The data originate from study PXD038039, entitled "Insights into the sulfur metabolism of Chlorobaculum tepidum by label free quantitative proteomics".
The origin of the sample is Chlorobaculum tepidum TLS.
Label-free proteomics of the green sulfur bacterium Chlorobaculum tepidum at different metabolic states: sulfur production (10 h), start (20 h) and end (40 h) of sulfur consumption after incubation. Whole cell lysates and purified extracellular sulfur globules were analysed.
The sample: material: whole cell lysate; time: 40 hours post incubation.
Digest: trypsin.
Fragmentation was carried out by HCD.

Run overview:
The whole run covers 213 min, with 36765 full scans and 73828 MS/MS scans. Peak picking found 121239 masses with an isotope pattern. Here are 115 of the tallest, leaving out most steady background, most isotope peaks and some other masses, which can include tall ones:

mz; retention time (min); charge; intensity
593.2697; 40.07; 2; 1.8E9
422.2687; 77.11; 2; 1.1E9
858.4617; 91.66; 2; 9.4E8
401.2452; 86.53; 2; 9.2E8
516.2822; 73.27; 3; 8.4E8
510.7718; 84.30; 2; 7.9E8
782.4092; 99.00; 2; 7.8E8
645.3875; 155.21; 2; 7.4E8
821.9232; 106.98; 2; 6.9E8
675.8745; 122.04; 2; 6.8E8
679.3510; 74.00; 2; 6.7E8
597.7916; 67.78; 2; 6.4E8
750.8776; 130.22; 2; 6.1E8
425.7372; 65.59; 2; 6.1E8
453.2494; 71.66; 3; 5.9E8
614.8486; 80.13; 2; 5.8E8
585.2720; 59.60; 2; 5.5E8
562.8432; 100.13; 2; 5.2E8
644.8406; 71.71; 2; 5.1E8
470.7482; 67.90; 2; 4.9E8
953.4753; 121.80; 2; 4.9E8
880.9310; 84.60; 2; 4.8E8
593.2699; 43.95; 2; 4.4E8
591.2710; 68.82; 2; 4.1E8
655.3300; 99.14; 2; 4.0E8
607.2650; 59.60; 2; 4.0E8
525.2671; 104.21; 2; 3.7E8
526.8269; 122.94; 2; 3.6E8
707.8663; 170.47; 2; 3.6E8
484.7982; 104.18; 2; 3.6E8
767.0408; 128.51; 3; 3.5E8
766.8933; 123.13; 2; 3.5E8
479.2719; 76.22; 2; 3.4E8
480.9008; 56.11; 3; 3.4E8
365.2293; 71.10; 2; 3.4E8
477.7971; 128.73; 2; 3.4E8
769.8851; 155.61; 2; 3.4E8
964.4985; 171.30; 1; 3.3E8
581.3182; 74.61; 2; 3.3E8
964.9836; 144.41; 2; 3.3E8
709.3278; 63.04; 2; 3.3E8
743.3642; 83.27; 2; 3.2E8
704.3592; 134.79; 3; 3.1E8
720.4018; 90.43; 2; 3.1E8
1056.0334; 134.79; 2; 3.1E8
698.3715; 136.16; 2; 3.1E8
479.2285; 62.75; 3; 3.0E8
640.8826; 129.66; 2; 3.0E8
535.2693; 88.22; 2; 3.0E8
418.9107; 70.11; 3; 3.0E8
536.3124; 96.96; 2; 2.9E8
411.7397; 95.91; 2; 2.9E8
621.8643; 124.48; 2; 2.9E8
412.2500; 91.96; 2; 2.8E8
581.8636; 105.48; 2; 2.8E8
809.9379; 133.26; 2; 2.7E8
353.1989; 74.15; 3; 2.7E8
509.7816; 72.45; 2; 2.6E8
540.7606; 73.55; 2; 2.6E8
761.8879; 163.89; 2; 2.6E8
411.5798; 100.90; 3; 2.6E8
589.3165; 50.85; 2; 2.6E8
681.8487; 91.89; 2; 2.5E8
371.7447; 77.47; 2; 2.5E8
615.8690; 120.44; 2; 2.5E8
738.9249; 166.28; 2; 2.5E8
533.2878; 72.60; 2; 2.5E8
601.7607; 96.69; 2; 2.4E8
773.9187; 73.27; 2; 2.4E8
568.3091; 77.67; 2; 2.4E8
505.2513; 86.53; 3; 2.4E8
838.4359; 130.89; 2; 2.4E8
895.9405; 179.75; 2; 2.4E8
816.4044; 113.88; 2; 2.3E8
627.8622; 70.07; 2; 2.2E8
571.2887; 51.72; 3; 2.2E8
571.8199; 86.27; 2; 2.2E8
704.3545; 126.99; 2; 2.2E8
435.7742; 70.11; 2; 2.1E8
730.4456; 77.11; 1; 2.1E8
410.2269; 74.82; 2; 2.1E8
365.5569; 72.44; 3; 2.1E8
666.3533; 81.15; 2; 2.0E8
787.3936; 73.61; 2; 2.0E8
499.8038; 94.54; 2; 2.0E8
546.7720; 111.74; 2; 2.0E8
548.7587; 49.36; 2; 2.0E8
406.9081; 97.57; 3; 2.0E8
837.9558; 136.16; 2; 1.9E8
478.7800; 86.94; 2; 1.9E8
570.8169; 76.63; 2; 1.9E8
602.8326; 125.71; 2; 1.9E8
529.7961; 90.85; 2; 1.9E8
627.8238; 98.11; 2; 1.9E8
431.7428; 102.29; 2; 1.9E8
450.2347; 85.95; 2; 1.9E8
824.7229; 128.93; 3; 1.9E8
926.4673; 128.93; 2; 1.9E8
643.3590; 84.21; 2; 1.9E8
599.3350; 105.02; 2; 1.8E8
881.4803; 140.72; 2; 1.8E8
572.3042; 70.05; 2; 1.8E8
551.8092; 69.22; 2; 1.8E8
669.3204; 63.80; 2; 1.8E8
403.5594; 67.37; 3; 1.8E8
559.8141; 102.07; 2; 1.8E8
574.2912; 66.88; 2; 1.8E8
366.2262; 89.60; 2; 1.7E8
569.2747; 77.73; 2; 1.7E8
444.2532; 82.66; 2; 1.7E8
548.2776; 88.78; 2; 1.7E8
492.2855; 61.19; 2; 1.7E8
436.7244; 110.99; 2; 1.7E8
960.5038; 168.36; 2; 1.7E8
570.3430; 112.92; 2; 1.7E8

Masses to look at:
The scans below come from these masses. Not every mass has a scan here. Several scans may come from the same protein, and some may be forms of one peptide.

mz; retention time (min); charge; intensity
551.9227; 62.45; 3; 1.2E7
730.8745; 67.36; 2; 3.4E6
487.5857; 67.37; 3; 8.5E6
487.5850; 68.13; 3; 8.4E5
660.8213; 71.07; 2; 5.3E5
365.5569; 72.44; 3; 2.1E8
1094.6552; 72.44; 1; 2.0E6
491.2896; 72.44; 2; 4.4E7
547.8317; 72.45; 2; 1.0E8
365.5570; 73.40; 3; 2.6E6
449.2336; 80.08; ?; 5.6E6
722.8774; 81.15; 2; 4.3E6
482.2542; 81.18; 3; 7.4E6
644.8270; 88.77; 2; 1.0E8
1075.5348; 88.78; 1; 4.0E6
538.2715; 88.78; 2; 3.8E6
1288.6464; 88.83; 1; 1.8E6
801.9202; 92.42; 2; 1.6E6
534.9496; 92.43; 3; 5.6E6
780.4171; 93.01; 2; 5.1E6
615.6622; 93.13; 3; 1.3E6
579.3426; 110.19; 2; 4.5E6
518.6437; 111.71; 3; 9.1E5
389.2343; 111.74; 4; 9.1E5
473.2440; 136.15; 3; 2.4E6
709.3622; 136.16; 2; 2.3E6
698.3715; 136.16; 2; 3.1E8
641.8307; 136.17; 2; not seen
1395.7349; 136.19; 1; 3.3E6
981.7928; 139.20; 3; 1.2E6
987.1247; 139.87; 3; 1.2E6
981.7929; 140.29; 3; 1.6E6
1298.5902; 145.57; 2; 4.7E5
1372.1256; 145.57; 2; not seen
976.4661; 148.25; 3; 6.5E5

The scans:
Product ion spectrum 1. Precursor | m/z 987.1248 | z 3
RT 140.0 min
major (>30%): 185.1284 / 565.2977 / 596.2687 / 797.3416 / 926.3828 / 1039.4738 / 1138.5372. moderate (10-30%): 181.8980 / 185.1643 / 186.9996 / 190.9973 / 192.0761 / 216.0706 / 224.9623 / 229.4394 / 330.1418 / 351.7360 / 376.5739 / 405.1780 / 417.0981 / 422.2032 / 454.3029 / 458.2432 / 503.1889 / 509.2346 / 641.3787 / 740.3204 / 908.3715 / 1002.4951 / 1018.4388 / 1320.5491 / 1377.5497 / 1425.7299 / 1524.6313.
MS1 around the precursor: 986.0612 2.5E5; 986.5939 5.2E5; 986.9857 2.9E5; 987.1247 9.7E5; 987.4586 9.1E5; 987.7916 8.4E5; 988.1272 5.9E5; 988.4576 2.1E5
Explained peaks: y3 +W(+31.99)GK at 422.20, y4 +S at 509.23, y5 +S at 596.27, y7 +GS at 740.32, y8 +G at 797.34, y9 +E at 926.38, y10 +L at 1039.47, y11 +V at 1138.54, b2 +AL at 185.13, y3-NH3 at 405.18, y9-H2O at 908.37, b5-H2O at 458.24, internal HSDY at 503.19
Peptide: ALFGSNDVTTAHSDYEIVLEGGSSSW(+31.99)GK (tentative, 40%)

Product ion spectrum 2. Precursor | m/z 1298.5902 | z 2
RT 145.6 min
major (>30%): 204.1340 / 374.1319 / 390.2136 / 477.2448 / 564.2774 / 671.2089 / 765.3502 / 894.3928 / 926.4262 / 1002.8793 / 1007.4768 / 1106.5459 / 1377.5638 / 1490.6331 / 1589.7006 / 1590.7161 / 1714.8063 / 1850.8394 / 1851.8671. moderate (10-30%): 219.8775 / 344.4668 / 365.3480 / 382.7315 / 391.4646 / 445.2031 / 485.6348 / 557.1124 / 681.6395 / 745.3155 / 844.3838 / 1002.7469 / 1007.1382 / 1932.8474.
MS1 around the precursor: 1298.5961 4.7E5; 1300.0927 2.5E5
Explained peaks: y2 +GK at 204.13, y3 +W at 390.21, y4 +S at 477.24, y5 +S at 564.28, y8 +GGS at 765.35, y9 +E at 894.39, y10 +L at 1007.48, y11 +V at 1106.55, y17 at 1850.84, b4 at 374.13, b13 at 1377.56, b14 +I at 1490.63, b15 +V at 1589.70, b15 iso1 at 1590.72
Peptide: GSNDVTTAHSDYEIVLEGGSSSWGK (good, 90%)

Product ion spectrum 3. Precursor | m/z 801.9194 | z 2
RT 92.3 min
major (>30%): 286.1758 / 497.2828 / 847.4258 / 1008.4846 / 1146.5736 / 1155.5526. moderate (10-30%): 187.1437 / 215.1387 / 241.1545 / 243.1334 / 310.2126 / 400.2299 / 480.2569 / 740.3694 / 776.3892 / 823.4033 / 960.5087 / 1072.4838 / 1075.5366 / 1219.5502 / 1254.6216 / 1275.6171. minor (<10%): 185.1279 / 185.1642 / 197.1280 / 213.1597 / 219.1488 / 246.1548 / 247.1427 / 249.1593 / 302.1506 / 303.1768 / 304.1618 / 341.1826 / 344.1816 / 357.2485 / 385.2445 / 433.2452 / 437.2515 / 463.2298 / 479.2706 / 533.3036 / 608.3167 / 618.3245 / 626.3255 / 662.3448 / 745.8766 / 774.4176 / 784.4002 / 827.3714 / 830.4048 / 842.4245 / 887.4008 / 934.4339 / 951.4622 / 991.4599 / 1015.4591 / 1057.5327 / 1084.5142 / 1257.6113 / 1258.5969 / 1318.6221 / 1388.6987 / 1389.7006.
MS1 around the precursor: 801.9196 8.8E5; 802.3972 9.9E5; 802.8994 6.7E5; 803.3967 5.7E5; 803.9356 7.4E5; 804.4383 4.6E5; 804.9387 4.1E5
Explained peaks: y2 +ER at 304.16, y4 +TK at 533.30, y5 +E at 662.34, y6 +N at 776.39, y7 +A at 847.43, y8 +I at 960.51, y9 +D at 1075.54, y10 +A at 1146.57, y11 +E at 1275.62, y12 +I at 1388.70, b2 +LT at 215.14, y7-NH3 at 830.40, y9-H2O at 1057.53, y11-H2O at 1257.61, y11-NH3 at 1258.60, b2-H2O at 197.13, b3-H2O at 310.21, a2 at 187.14, internal TIE at 344.18, y12 iso1 at 1389.70
Peptide: LTIEADIANETKER (firm, 99%)
Probably co-isolated: TALVFGQM(+15.99)NEPPGAR (2+, m/z 802.40): y2 at 246.15, b3 at 286.18, y3 at 303.18, b4 at 385.24, y4 at 400.23, y5 at 497.28, y6 at 626.33, y7 at 740.37, y8 at 887.40, y9 at 1015.46, y10 at 1072.48, y11 at 1219.55, y12 at 1318.62

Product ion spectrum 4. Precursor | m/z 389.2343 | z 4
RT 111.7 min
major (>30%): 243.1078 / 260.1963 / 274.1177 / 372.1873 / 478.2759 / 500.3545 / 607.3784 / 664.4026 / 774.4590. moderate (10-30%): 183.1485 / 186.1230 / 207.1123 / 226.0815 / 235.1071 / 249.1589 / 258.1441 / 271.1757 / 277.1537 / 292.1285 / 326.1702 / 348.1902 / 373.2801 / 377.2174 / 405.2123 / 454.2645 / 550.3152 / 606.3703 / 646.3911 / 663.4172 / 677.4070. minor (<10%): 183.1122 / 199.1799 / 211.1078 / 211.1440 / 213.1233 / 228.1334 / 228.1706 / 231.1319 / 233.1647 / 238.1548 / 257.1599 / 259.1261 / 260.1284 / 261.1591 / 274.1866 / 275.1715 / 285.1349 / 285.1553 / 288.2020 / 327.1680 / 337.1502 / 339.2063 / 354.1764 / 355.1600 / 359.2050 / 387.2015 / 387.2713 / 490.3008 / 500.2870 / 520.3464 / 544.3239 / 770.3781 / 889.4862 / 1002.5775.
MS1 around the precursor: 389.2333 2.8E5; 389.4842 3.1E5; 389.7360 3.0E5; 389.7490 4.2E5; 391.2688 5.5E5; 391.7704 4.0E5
Explained peaks: y2 +VR at 274.19, y4 +GF at 478.28, y5 +K at 606.37, y6 +A at 677.41, y6++ at 339.21, y7 +P at 774.46, y8 +D at 889.49, y9 +L at 1002.58, y10++ +P at 550.32, b2 +LN at 228.13, y2-NH3 at 257.16, b2-NH3 at 211.11, internal PLD at 326.17, internal KPLD at 454.26
Peptide: LNVKPLDPAKGFVR (firm, 99%)
Probably co-isolated: LGSFLLK (2+, m/z 389.25): b3 at 258.14, y2 at 260.20, y3 at 373.28, b4 at 405.21, y4 at 520.35, y5 at 607.38, y6 at 664.40

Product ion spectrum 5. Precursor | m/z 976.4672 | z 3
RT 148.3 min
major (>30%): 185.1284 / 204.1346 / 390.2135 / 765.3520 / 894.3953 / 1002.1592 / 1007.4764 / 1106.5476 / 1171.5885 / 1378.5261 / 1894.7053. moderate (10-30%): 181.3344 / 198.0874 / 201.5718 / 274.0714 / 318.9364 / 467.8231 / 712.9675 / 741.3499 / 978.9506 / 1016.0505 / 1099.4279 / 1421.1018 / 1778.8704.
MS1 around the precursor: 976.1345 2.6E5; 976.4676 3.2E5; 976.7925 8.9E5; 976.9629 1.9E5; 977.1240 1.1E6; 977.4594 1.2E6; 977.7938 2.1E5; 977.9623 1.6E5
Compared with scan 2, the neutral mass is about 331.21 Da heavier. Shared peaks include scan 2's y2, y3, y8, y9, y10 and y11.
Explained peaks: y2 +GK at 204.13, y3 +W at 390.21, y8 at 765.35, y9 +E at 894.40, y10 +L at 1007.48, y11 +V at 1106.55, b2 +AL at 185.13
Peptide: ALFGSNDVTTAHSDYEIVLEGGSSSWGK (good, 90%)

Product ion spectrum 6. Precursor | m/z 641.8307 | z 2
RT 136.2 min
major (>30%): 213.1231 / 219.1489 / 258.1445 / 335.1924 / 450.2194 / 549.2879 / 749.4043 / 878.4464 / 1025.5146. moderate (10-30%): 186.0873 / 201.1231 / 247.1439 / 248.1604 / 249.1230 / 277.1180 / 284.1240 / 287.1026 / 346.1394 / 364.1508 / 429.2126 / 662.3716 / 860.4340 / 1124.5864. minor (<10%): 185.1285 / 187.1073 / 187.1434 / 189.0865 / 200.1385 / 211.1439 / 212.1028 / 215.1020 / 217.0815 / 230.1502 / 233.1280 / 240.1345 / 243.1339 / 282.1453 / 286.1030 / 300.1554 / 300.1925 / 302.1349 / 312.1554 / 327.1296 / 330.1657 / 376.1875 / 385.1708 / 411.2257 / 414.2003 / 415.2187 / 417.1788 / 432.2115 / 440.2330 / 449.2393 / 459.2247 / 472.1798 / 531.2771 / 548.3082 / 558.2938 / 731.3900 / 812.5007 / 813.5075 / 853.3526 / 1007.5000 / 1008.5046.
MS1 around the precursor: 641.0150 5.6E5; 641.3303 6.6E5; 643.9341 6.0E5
Explained peaks: y2 +TK at 248.16, y3 +S at 335.19, y4 +D at 450.22, y5 +V at 549.29, y6 +I at 662.37, y7 +S at 749.40, y8 +E at 878.45, y9 +F at 1025.51, y10 +V at 1124.59, b3 +SAV at 258.14, y4-H2O at 432.21, y5-H2O at 531.28, y7-H2O at 731.39, y8-H2O at 860.43, y9-H2O at 1007.50, b3-H2O at 240.13, a3 at 230.15, internal VD-CO at 187.11, internal ST at 189.09, internal SI at 201.12, internal VD at 215.10, internal ES at 217.08, internal VF-CO at 219.15, internal VF at 247.14, internal FE-CO at 249.12, internal FE at 277.12, internal VDS-H2O at 284.12, internal SIV at 300.19, internal VDS at 302.13, internal ESI-H2O at 312.16, internal ESI at 330.17, internal FES-H2O at 346.14, internal FES at 364.15, internal VFE at 376.19, internal SIVD at 415.22
Peptide: SAVFESIVDSTK (firm, 99%)

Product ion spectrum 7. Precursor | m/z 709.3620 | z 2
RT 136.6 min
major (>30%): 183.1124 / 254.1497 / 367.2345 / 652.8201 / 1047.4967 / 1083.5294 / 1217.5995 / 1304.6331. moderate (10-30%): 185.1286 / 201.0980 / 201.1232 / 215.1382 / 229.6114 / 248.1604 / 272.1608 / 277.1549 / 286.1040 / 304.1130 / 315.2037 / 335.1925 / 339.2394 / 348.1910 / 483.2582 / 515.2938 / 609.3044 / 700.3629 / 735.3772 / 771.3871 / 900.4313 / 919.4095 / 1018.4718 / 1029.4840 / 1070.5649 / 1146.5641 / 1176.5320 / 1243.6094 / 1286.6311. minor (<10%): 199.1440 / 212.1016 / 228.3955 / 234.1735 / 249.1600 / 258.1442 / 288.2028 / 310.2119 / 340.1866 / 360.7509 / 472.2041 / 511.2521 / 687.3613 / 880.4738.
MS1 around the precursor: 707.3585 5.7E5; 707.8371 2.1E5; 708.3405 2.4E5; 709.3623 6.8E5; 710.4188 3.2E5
Explained peaks: y2 +TK at 248.16, y3 +S at 335.19, y4 +D(+21.98) at 472.20, y7 +SIV at 771.39, y8 +E at 900.43, y9 +F at 1047.50, y10 +V at 1146.56, y11 +A at 1217.60, y11++ at 609.30, y12 +S at 1304.63, y12++ at 652.82, b2 +IS at 201.12, b3 +A at 272.16, b10 at 1083.53, y9-H2O at 1029.48, y12-H2O at 1286.63, b2-H2O at 183.11, b3-H2O at 254.15, prec-H2O++ at 700.36, internal SAV at 258.14
Peptide: ISAVFESIVDSTK with a sodium ion in place of a proton (+21.982 Da) (unlocalised) (good, 90%)

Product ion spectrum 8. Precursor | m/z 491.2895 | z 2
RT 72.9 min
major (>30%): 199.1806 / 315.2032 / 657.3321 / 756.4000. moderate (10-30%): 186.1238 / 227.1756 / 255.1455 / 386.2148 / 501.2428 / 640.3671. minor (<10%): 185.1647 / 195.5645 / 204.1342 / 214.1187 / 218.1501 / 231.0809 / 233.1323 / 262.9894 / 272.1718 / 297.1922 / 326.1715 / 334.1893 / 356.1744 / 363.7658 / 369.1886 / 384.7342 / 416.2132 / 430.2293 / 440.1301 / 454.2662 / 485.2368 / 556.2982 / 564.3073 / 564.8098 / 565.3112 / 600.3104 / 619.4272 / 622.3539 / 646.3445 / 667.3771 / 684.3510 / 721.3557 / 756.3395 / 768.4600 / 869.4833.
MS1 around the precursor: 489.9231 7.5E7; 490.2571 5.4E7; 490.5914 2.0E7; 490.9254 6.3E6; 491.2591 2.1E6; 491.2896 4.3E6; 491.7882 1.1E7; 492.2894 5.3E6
Explained peaks: y2 +AK at 218.15, y3 +P at 315.20, y4 +D at 430.23, y6 +PL at 640.37, y7 +K at 768.46, y7++ at 384.73, b2 +NV at 214.12, b6 at 667.38, b6++ at 334.19, y3-H2O at 297.19, y6-H2O at 622.35, a2 at 186.12, internal PLD at 326.17, internal KPLD at 454.27
Peptide: NVKPLDPAK (firm, 99%)

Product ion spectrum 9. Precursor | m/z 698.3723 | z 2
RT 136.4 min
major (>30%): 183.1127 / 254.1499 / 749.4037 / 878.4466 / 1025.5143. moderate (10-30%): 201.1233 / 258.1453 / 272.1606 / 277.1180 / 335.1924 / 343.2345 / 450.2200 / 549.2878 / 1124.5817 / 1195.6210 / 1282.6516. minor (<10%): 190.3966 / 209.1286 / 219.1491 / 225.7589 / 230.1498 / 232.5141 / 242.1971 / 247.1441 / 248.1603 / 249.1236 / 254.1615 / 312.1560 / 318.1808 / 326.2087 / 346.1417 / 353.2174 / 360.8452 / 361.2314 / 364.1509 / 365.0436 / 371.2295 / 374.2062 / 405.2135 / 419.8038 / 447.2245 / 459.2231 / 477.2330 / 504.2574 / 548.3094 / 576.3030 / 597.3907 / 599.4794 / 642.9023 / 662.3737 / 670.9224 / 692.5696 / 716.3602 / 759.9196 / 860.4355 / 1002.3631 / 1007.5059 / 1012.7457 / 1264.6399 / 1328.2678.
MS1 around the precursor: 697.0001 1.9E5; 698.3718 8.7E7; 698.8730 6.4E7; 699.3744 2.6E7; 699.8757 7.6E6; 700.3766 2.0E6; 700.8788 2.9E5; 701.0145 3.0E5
Compared with scan 7, the neutral mass is about 21.98 Da lighter. Recurring here: scan 7's b2, b3, y2 and y3. Shifted by that mass: that scan's y4 to 450.22, y7 to 749.40, y8 to 878.45, y9 to 1025.51, y10 to 1124.58.
Explained peaks: y2 +TK at 248.16, y3 +S at 335.19, y4 +D at 450.22, y5 +V at 549.29, y6 +I at 662.37, y7 +S at 749.40, y8 +E at 878.45, y9 +F at 1025.51, y10 +V at 1124.58, y11 +A at 1195.62, y12 +S at 1282.65, b2 +IS at 201.12, b3 +A at 272.16, b4 +V at 371.23, y2-H2O at 230.15, y8-H2O at 860.44, y9-H2O at 1007.51, y9-H2O++ at 504.26, y12-H2O at 1264.64, b2-H2O at 183.11, b3-H2O at 254.15, b4-H2O at 353.22, b7-H2O at 716.36, a4 at 343.23, internal VF-CO at 219.15, internal VF at 247.14, internal FE-CO at 249.12, internal SAV at 258.15, internal FE at 277.12, internal AVF at 318.18, internal FES-H2O at 346.14, internal FES at 364.15, internal SAVF at 405.21, internal AVFE at 447.22, internal FESI at 477.23
Peptide: ISAVFESIVDSTK (firm, 99%)

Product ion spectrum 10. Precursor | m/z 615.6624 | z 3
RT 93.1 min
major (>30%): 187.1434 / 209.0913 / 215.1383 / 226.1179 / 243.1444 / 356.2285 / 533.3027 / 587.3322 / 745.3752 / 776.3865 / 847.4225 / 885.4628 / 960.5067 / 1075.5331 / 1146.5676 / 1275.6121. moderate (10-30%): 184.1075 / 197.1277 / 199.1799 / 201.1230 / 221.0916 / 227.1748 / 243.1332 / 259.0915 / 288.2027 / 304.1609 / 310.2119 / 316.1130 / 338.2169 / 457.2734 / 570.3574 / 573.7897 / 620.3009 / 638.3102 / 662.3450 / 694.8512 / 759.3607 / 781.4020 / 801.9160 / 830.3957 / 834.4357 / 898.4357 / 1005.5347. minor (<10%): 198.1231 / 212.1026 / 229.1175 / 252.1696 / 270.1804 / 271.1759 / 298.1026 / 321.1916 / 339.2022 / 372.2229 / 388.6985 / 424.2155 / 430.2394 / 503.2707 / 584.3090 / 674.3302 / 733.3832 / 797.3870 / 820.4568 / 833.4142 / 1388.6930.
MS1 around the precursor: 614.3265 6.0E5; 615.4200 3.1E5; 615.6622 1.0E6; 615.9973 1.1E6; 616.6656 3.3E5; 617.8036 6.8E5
Against scan 3, the neutral mass is about 242.14 Da heavier. Recurring here: scan 3's y5, y6, y7, y8, y9, y10, y11 and y12. Moved by the same mass: that scan's b2 to 457.27 (b4 here).
Explained peaks: y2 +ER at 304.16, y4 +TK at 533.30, y5 +E at 662.35, y6 +N at 776.39, y6++ at 388.70, y7 +A at 847.42, y7++ at 424.22, y8 +I at 960.51, y9 +D at 1075.53, y10 +A at 1146.57, y10++ at 573.79, y11 +E at 1275.61, y11++ at 638.31, y12 +I at 1388.69, y12++ at 694.85, y13++ +T at 745.38, y14++ +L at 801.92, b2 +NK at 243.14, b3 +L at 356.23, b4 +T at 457.27, b5 +I at 570.36, b8 +EAD at 885.46, y6-NH3 at 759.36, y7-NH3 at 830.40, b2-NH3 at 226.12, b3-H2O at 338.22, b3-NH3 at 339.20, internal LT-CO at 187.14, internal LT-H2O at 197.13, internal DI-CO at 201.12, internal LT at 215.14, internal DI at 229.12, internal IE at 243.13, internal EAD-H2O at 298.10, internal EAD at 316.11
Peptide: NKLTIEADIANETKER (firm, 99%)

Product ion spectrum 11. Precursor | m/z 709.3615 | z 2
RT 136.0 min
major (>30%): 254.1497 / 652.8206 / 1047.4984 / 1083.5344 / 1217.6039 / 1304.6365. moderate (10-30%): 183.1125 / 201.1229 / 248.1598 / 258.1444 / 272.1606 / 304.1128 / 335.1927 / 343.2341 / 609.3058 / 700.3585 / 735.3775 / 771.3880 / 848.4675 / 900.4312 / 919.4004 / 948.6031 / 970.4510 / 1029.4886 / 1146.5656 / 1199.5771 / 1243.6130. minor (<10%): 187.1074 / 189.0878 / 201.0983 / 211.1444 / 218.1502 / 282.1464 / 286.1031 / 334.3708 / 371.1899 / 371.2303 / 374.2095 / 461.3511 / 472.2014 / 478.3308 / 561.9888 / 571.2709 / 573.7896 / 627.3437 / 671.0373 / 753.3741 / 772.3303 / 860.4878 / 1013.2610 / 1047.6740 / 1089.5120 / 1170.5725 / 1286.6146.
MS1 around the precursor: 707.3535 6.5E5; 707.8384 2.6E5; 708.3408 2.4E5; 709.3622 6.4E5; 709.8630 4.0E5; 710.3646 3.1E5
Same precursor as scan 7. Shared peaks include scan 7's y7, y8, y9, y10, y11, y11++, y12 and y12++.
Explained peaks: y2 +TK at 248.16, y3 +S at 335.19, y4 +D(+21.98) at 472.20, y5 +V at 571.27, y7 +SI at 771.39, y8 +E at 900.43, y9 +F at 1047.50, y10 +V at 1146.57, y10++ at 573.79, y11 +A at 1217.60, y11++ at 609.31, y12 +S at 1304.64, y12++ at 652.82, b2 +IS at 201.12, b3 +A at 272.16, b4 +V at 371.23, b10 at 1083.53, b11 +S at 1170.57, y7-H2O at 753.37, y9-H2O at 1029.49, y12-H2O at 1286.61, b2-H2O at 183.11, b3-H2O at 254.15, a4 at 343.23, prec-H2O++ at 700.36, internal ST at 189.09, internal SAV at 258.14
Peptide: ISAVFESIVDSTK, carrying a sodium ion in place of a proton (+21.982 Da) at an undetermined site (good, 90%)

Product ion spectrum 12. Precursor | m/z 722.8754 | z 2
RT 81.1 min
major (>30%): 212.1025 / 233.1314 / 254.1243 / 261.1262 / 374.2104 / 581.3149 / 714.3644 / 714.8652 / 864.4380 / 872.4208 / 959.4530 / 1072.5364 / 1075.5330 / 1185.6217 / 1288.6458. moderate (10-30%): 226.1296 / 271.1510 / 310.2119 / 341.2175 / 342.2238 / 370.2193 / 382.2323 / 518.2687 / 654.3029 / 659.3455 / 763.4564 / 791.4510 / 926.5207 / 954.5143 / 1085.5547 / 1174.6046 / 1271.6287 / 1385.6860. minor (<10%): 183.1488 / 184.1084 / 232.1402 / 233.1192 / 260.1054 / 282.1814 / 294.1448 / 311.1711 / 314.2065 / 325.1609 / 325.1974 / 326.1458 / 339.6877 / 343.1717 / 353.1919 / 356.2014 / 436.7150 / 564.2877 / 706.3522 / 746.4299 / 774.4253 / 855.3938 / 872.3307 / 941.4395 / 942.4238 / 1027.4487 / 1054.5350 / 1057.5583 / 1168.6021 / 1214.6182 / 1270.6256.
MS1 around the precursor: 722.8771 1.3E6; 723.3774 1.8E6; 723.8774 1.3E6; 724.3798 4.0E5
Explained peaks: y2 +GR at 232.14, y5 +YMQ at 654.30, y7 +PI at 864.44, y9 +PN at 1075.53, y10 +V at 1174.60, y11 +N at 1288.65, b2 +RN at 271.15, b3 +V at 370.22, b5 +PN at 581.31, b6++ +P at 339.69, b7 +I at 791.45, b8 +Y at 954.51, b9 +M at 1085.55, b11 +QG at 1270.63, y3-NH3 at 343.17, y11-NH3 at 1271.63, b2-NH3 at 254.12, b3-NH3 at 353.19, b5-NH3 at 564.29, b7-NH3 at 774.43, a3 at 342.22, a7 at 763.46, a8 at 926.52, a9 at 1057.56, prec-NH3++ at 714.36, internal NVP at 311.17, prec-NH3++ iso1 at 714.87
Peptide: RNVPNPIYMQGR (firm, 99%)
Probably co-isolated: M(+15.99)ILLSPQEQQSR (2+, m/z 723.37): b2 at 261.13, b3 at 374.21, y4 at 518.27, y7 at 872.42, y8 at 959.45, y9 at 1072.54, y10 at 1185.62

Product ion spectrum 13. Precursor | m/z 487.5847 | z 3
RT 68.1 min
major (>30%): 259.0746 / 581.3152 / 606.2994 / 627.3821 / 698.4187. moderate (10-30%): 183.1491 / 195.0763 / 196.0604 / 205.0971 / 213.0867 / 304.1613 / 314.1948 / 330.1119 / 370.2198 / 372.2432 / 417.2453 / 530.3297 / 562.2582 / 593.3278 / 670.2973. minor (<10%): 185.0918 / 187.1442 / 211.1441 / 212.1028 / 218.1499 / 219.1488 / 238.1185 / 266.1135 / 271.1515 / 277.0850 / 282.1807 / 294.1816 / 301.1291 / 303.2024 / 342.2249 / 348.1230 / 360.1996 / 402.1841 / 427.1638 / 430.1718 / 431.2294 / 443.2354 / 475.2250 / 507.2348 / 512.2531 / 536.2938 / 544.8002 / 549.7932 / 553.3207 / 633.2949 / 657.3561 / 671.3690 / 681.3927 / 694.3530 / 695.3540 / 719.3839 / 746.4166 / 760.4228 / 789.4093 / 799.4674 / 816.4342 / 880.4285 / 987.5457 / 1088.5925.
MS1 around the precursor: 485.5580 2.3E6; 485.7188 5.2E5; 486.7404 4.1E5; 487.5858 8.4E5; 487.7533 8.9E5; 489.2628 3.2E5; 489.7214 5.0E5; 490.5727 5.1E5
Against scan 12, the neutral mass is about 16.00 Da heavier. The peaks in common include that scan's b2, b3 and b5. Shifted by that mass: scan 12's y5 to 670.30, y7 to 880.43.
Explained peaks: y3 +QGR at 360.20, y4 +M(+15.99) at 507.23, y5 +Y at 670.30, y7 +PI at 880.43, b2 +RN at 271.15, b3 +V at 370.22, b5 +PN at 581.32, y4-CH4SO at 443.24, y6-CH4SO at 719.38, y7-CH4SO at 816.43, b10-H2O++ at 606.30, a3 at 342.22, a5 at 553.32
Peptide: RNVPNPIYM(+15.99)QGR (firm, 99%)
Probably co-isolated: EM(+15.99)APLIER (2+, m/z 487.75): b2 at 277.09, y2 at 304.16, b3 at 348.12, y3 at 417.25, y4 at 530.33, y5 at 627.38, y6 at 698.42

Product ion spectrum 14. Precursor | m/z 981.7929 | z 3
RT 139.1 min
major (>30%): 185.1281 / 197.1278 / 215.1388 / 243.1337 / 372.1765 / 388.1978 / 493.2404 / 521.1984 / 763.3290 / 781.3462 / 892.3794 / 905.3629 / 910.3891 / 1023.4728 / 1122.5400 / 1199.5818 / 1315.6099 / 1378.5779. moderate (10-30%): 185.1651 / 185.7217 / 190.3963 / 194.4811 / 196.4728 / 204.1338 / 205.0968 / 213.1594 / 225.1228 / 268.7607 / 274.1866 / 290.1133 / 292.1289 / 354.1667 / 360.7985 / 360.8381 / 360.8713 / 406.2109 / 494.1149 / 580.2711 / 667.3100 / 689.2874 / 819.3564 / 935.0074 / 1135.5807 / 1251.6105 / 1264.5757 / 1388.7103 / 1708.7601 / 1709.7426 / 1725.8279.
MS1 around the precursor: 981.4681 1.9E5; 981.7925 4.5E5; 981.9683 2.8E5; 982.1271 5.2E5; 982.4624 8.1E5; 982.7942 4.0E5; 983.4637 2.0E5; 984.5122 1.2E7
Explained peaks: y2 +GK at 204.13, y3 +W(+15.99) at 406.21, y4 +S at 493.24, y5 +S at 580.27, y6 +S at 667.31, y8 +GG at 781.35, y9 +E at 910.39, y10 +L at 1023.47, y11 +V at 1122.54, b2 +AL at 185.13, y3-H2O at 388.20, y8-H2O at 763.33, y9-H2O at 892.38, internal IV-CO at 185.17, internal FG at 205.10, internal IV at 213.16, internal EI-CO at 215.14, internal EI-H2O at 225.12, internal EI at 243.13, internal SW(+15.99) at 290.11, internal FGS at 292.13
Peptide: ALFGSNDVTTAHSDYEIVLEGGSSSW(+15.99)GK (tentative, 40%)

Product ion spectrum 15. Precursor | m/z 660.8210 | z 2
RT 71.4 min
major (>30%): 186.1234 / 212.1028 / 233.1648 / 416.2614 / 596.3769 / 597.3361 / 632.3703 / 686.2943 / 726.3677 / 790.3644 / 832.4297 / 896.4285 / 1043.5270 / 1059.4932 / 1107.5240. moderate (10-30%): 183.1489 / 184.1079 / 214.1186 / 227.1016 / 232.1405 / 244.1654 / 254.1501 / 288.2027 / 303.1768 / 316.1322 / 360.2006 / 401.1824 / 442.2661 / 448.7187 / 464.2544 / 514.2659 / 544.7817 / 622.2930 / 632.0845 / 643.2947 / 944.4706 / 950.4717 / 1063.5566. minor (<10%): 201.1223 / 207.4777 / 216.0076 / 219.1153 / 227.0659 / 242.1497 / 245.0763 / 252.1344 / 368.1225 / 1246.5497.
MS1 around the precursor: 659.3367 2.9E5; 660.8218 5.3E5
Explained peaks: y2 +GR at 232.14, y3 +Q at 360.20, y5 +YM(+31.99) at 686.29, y7 +PI at 896.43, y7++ at 448.72, y9 +PN at 1107.52, b2 +NV at 214.12, a2 at 186.12
Peptide: NVPNPIYM(+31.99)QGR (good, 90%)

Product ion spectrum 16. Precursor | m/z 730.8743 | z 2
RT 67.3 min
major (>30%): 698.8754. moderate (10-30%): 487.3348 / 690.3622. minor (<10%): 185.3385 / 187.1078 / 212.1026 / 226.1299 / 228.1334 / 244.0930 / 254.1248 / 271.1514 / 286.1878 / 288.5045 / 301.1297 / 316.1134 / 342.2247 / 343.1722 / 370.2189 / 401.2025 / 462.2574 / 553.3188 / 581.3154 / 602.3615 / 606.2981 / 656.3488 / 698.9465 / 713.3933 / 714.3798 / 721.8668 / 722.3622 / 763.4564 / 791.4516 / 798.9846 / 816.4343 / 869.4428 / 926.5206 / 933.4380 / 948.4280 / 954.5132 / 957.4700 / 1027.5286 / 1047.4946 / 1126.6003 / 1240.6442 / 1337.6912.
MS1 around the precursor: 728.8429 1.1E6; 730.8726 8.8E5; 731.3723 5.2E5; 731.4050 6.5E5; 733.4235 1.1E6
The same neutral mass as scan 13, in a different charge state. Shared peaks include scan 13's b2, b3 and b5.
Explained peaks: b2 +RN at 271.15, b3 +V at 370.22, b5 +PN at 581.32, b7 +PI at 791.45, b8 +Y at 954.51, y3-NH3 at 343.17, y7-CH4SO at 816.43, y9-CH4SO at 1027.53, y10-CH4SO at 1126.60, y11-CH4SO at 1240.64, b2-NH3 at 254.12, b10-H2O++ at 606.30, a3 at 342.22, a5 at 553.32, a7 at 763.46, a8 at 926.52, prec-CH4SO++ at 698.88, prec-H2O++ at 721.87, prec-NH3++ at 722.36
Peptide: RNVPNPIYM(+15.99)QGR (good, 90%)

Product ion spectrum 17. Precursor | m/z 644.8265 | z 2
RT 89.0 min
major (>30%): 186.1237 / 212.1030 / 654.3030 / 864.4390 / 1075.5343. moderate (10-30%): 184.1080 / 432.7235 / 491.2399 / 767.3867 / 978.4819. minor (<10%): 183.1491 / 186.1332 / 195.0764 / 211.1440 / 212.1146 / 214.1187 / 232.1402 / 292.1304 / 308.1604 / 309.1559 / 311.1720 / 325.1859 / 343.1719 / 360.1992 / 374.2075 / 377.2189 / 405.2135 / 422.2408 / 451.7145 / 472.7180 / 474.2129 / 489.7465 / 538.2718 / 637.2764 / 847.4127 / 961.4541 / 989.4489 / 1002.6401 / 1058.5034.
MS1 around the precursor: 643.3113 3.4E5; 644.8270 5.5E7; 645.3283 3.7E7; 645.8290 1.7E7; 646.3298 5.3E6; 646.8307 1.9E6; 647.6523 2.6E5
Compared with scan 15, the neutral mass is about 31.99 Da lighter. Recurring here: that scan's b2, y2 and y3. Shifted by that mass, divided by the ion's charge: scan 15's y5 to 654.30, y7 to 864.44, y7++ to 432.72, y9 to 1075.53.
Explained peaks: y2 +GR at 232.14, y3 +Q at 360.20, y4 +M at 491.24, y5 +Y at 654.30, y6 +I at 767.39, y7 +P at 864.44, y7++ at 432.72, y8 +N at 978.48, y8++ at 489.75, y9 +P at 1075.53, y9++ at 538.27, b2 +NV at 214.12, b3 +P at 311.17, y3-NH3 at 343.17, y4-NH3 at 474.21, y5-NH3 at 637.28, y7-NH3 at 847.41, y8-NH3 at 961.45, y9-NH3 at 1058.50, a2 at 186.12, internal PI-CO at 183.15, internal PN-CO at 184.11, internal PI at 211.14, internal PN at 212.10, internal PNP at 309.16, internal NPI at 325.19, internal PIY at 374.21, internal PNPI at 422.24
Peptide: NVPNPIYMQGR (firm, 99%)

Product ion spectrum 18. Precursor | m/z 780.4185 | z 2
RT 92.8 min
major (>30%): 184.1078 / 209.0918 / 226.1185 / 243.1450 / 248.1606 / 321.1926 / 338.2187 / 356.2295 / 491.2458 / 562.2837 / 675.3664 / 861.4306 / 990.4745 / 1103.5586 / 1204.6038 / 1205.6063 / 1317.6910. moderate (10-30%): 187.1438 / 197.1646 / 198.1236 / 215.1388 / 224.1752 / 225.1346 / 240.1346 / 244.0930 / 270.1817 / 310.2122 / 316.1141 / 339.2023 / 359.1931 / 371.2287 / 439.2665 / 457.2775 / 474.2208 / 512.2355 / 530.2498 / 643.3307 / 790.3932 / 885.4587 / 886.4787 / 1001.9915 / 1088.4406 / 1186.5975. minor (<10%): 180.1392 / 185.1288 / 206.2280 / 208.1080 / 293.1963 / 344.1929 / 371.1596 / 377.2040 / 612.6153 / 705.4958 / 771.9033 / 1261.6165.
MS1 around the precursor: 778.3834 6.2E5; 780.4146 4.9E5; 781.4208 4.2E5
Relative to scan 10, the neutral mass is about 285.14 Da lighter. Recurring here: that scan's b2, b3 and b4. Moved by the same mass: that scan's y4 to 248.16 (y2 here), y5 to 377.20 (y3 here), y6 to 491.25 (y4 here), y7 to 562.28 (y5 here), y8 to 675.37 (y6 here).
Explained peaks: y2 +TK at 248.16, y3 +E at 377.20, y4 +N at 491.25, y5 +A at 562.28, y6 +I at 675.37, y7 +D at 790.39, y8 +A at 861.43, y9 +E at 990.47, y10 +I at 1103.56, y11 +T at 1204.60, y12 +L at 1317.69, b2 +NK at 243.15, b3 +L at 356.23, b4 +T at 457.28, y3-H2O at 359.19, y4-NH3 at 474.22, y11-H2O at 1186.60, b2-H2O at 225.13, b2-NH3 at 226.12, b3-H2O at 338.22, b3-NH3 at 339.20, b4-H2O at 439.27, prec-NH3++ at 771.90, internal IA at 185.13, internal LT-CO at 187.14, internal LT at 215.14, internal NE at 244.09, internal EAD at 316.11, y11 iso1 at 1205.61
Peptide: NKLTIEADIANETK (firm, 99%)

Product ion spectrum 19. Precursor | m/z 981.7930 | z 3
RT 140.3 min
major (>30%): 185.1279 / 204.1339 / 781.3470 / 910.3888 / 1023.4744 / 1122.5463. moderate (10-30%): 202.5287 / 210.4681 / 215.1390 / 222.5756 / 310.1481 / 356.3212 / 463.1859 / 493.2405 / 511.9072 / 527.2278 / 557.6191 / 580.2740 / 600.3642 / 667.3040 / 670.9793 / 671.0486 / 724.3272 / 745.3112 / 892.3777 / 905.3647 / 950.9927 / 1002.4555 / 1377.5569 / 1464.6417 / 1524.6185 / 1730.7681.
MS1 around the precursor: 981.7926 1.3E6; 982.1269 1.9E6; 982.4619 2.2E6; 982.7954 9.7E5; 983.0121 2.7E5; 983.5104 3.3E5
Explained peaks: y2 +GK at 204.13, y4 +SW(+15.99) at 493.24, y5 +S at 580.27, y6 +S at 667.30, y7 +G at 724.33, y8 +G at 781.35, y9 +E at 910.39, y10 +L at 1023.47, y11 +V at 1122.55, b2 +AL at 185.13, y9-H2O at 892.38, internal TAH at 310.15
Peptide: ALFGSNDVTTAHSDYEIVLEGGSSSW(+15.99)GK (tentative, 40%)

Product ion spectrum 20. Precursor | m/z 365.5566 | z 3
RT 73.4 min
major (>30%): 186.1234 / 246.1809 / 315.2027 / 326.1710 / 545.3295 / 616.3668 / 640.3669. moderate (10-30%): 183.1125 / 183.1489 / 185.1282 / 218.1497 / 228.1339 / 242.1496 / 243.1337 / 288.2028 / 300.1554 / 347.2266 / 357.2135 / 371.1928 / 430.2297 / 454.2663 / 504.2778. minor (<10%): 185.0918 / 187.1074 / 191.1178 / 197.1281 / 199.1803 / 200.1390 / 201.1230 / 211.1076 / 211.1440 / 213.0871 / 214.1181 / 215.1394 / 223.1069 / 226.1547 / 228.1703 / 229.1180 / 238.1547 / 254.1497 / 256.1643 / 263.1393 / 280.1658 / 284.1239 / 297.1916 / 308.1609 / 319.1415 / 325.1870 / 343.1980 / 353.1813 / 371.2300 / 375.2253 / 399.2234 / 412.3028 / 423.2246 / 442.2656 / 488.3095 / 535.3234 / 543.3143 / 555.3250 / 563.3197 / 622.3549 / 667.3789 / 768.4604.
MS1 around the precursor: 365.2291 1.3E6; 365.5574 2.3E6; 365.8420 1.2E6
Relative to scan 8, the neutral mass is about 113.08 Da heavier. Shared peaks include that scan's y2, y3, y4, y6 and y7.
Explained peaks: y2 +AK at 218.15, y3 +P at 315.20, y4 +D at 430.23, y5 +L at 543.31, y6 +P at 640.37, y7 +K at 768.46, b2 +LN at 228.13, y2-NH3 at 201.12, y3-H2O at 297.19, y6-H2O at 622.35, b2-NH3 at 211.11, b5-NH3 at 535.32, a2 at 200.14, internal DPA at 284.12, internal PLD at 326.17, internal PLDP at 423.22, internal KPLD at 454.27
Peptide: LNVKPLDPAK (firm, 99%)

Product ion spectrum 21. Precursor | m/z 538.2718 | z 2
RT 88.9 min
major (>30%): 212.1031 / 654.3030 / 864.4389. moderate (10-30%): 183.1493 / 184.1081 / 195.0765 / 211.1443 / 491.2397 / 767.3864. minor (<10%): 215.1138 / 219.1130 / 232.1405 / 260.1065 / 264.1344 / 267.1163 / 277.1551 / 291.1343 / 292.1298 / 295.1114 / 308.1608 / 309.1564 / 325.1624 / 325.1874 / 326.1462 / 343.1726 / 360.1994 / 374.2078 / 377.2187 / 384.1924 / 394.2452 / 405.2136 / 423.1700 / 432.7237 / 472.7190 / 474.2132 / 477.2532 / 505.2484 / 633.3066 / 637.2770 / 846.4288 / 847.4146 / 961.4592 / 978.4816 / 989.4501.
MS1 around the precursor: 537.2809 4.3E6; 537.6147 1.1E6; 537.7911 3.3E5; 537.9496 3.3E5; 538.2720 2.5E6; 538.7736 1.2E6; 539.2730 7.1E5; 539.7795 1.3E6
Against scan 17, this peptide measures about 213.11 Da lighter. The two peak together, so the shorter may have broken off the longer in the ion source. Recurring here: that scan's y2, y3, y4, y5, y6, y7, y7++ and y8.
Explained peaks: y2 +GR at 232.14, y3 +Q at 360.20, y4 +M at 491.24, y5 +Y at 654.30, y6 +I at 767.39, y7 +P at 864.44, y7++ at 432.72, y8 +N at 978.48, b2 +PN at 212.10, b3 +P at 309.16, y2-NH3 at 215.11, y3-NH3 at 343.17, y4-NH3 at 474.21, y5-NH3 at 637.28, y7-NH3 at 847.41, y8-NH3 at 961.46, b2-NH3 at 195.08, b3-NH3 at 292.13, b4-NH3 at 405.21, a2 at 184.11, internal PI-CO at 183.15, internal PI at 211.14, internal MQ at 260.11, internal YM-CO at 267.12, internal IY at 277.16, internal YM at 295.11, internal NPI at 325.19, internal PIY at 374.21, internal YMQ at 423.17, internal PIYM at 505.25, internal PIYMQ at 633.31
Peptide: PNPIYMQGR (firm, 99%)

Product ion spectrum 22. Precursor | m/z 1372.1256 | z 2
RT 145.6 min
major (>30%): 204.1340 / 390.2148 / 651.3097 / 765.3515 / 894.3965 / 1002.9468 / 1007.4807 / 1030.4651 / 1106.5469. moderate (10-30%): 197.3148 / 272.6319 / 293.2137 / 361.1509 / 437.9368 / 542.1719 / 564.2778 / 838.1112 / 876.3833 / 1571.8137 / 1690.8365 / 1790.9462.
Relative to scan 2, the neutral mass is about 147.07 Da heavier. Shared peaks include scan 2's y2, y3, y5, y8, y9, y10 and y11.
Explained peaks: y2 +GK at 204.13, y3 +W at 390.21, y5 +SS at 564.28, y6 +S at 651.31, y8 +GG at 765.35, y9 +E at 894.40, y10 +L at 1007.48, y11 +V at 1106.55, b10 at 1030.47, internal SSW at 361.15
Peptide: FGSNDVTTAHSDYEIVLEGGSSSWGK (good, 90%)

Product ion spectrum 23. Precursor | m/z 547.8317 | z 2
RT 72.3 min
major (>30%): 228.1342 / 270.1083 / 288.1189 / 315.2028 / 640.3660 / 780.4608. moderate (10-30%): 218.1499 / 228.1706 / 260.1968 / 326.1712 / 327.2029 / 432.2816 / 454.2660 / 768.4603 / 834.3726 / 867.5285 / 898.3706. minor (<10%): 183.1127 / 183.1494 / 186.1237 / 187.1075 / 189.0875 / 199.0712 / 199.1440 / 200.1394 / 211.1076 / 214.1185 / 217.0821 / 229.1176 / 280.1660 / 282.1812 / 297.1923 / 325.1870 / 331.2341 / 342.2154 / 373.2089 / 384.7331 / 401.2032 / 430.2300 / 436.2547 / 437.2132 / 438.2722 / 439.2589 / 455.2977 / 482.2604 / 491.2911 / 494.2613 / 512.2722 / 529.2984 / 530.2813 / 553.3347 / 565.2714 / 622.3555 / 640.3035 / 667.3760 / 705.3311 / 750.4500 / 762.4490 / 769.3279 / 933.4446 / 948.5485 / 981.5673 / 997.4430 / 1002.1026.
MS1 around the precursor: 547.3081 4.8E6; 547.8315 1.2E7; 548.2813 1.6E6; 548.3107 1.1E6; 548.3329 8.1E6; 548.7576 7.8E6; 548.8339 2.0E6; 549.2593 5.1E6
The same neutral mass as scan 20, in a different charge state. The peaks in common include that scan's b2, y2, y3, y4, y6 and y7.
Explained peaks: y2 +AK at 218.15, y3 +P at 315.20, y4 +D at 430.23, y6 +PL at 640.37, y7 +K at 768.46, y7++ at 384.73, y8 +V at 867.53, y9 +N at 981.57, y9++ at 491.29, b2 +LN at 228.13, b3 +V at 327.20, b4 +K at 455.30, b7 +PLD at 780.46, b8++ +P at 439.26, b9 +A at 948.55, y3-H2O at 297.19, y6-H2O at 622.36, y7-H2O at 750.45, b2-NH3 at 211.11, b4-NH3 at 438.27, b7-H2O at 762.45, a2 at 200.14, internal NV-CO at 186.12, internal NV at 214.12, internal VK at 228.17, internal LD at 229.12, internal PLD at 326.17, internal NVK at 342.22, internal KPLD at 454.27, internal PLDPA at 494.26
Peptide: LNVKPLDPAK (firm, 99%)
Probably co-isolated: VVEGM(+15.99)QFDR (2+, m/z 548.76): b2 at 199.14, y3 at 437.21, y4 at 565.27, y6 at 769.33, y7 at 898.37, y8 at 997.44

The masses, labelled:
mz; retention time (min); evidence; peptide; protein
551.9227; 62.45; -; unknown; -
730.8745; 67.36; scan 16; RNVPNPIYM(+15.99)QGR; fmoA
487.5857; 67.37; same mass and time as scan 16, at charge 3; RNVPNPIYM(+15.99)QGR; fmoA
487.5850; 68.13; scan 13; RNVPNPIYM(+15.99)QGR; fmoA
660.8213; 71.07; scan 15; NVPNPIYM(+31.99)QGR; fmoA
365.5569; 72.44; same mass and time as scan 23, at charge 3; LNVKPLDPAK; fmoA
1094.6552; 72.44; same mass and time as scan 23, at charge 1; LNVKPLDPAK; fmoA
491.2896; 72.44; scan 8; NVKPLDPAK; fmoA
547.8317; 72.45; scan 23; LNVKPLDPAK; fmoA
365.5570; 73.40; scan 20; LNVKPLDPAK; fmoA
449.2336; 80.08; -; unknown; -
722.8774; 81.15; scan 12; RNVPNPIYMQGR; fmoA
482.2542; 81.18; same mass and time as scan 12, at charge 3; RNVPNPIYMQGR; fmoA
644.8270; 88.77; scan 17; NVPNPIYMQGR; fmoA
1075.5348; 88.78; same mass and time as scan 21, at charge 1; PNPIYMQGR; fmoA
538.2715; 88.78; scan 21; PNPIYMQGR; fmoA
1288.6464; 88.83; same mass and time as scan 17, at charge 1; NVPNPIYMQGR; fmoA
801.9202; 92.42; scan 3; LTIEADIANETKER; fmoA
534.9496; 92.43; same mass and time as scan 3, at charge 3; LTIEADIANETKER; fmoA
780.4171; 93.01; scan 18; NKLTIEADIANETK; fmoA
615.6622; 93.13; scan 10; NKLTIEADIANETKER; fmoA
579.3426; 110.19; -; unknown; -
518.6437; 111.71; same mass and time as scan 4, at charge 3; LNVKPLDPAKGFVR; fmoA
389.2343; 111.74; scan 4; LNVKPLDPAKGFVR; fmoA
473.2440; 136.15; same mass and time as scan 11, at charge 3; ISAVFESIVDSTK with a sodium ion in place of a proton (+21.982 Da) (unlocalised); fmoA
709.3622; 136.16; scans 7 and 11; ISAVFESIVDSTK with a sodium ion in place of a proton (+21.982 Da) (unlocalised); fmoA
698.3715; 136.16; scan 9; ISAVFESIVDSTK; fmoA
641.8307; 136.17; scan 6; SAVFESIVDSTK; fmoA
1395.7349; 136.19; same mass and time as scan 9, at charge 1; ISAVFESIVDSTK; fmoA
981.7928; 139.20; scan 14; ALFGSNDVTTAHSDYEIVLEGGSSSW(+15.99)GK (only a guess); fmoA, if the peptide is right
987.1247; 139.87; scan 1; ALFGSNDVTTAHSDYEIVLEGGSSSW(+31.99)GK (only a guess); fmoA, if the peptide is right
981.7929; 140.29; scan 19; ALFGSNDVTTAHSDYEIVLEGGSSSW(+15.99)GK (only a guess); fmoA, if the peptide is right
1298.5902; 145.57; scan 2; GSNDVTTAHSDYEIVLEGGSSSWGK; fmoA
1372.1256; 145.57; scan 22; FGSNDVTTAHSDYEIVLEGGSSSWGK; fmoA
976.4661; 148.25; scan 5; ALFGSNDVTTAHSDYEIVLEGGSSSWGK; fmoA

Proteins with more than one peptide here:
- Scans 2, 3, 4, 5, 6, 7, 8, 9, 10, 11, 12, 13, 15, 16, 17, 18, 20, 21, 22 and 23: 14 peptides of Bacteriochlorophyll a protein (fmoA, Q46393). These scans cover residues 2-29, 53-95 and 132-143 of its 366 residues. Scans 1, 14 and 19 may belong here too.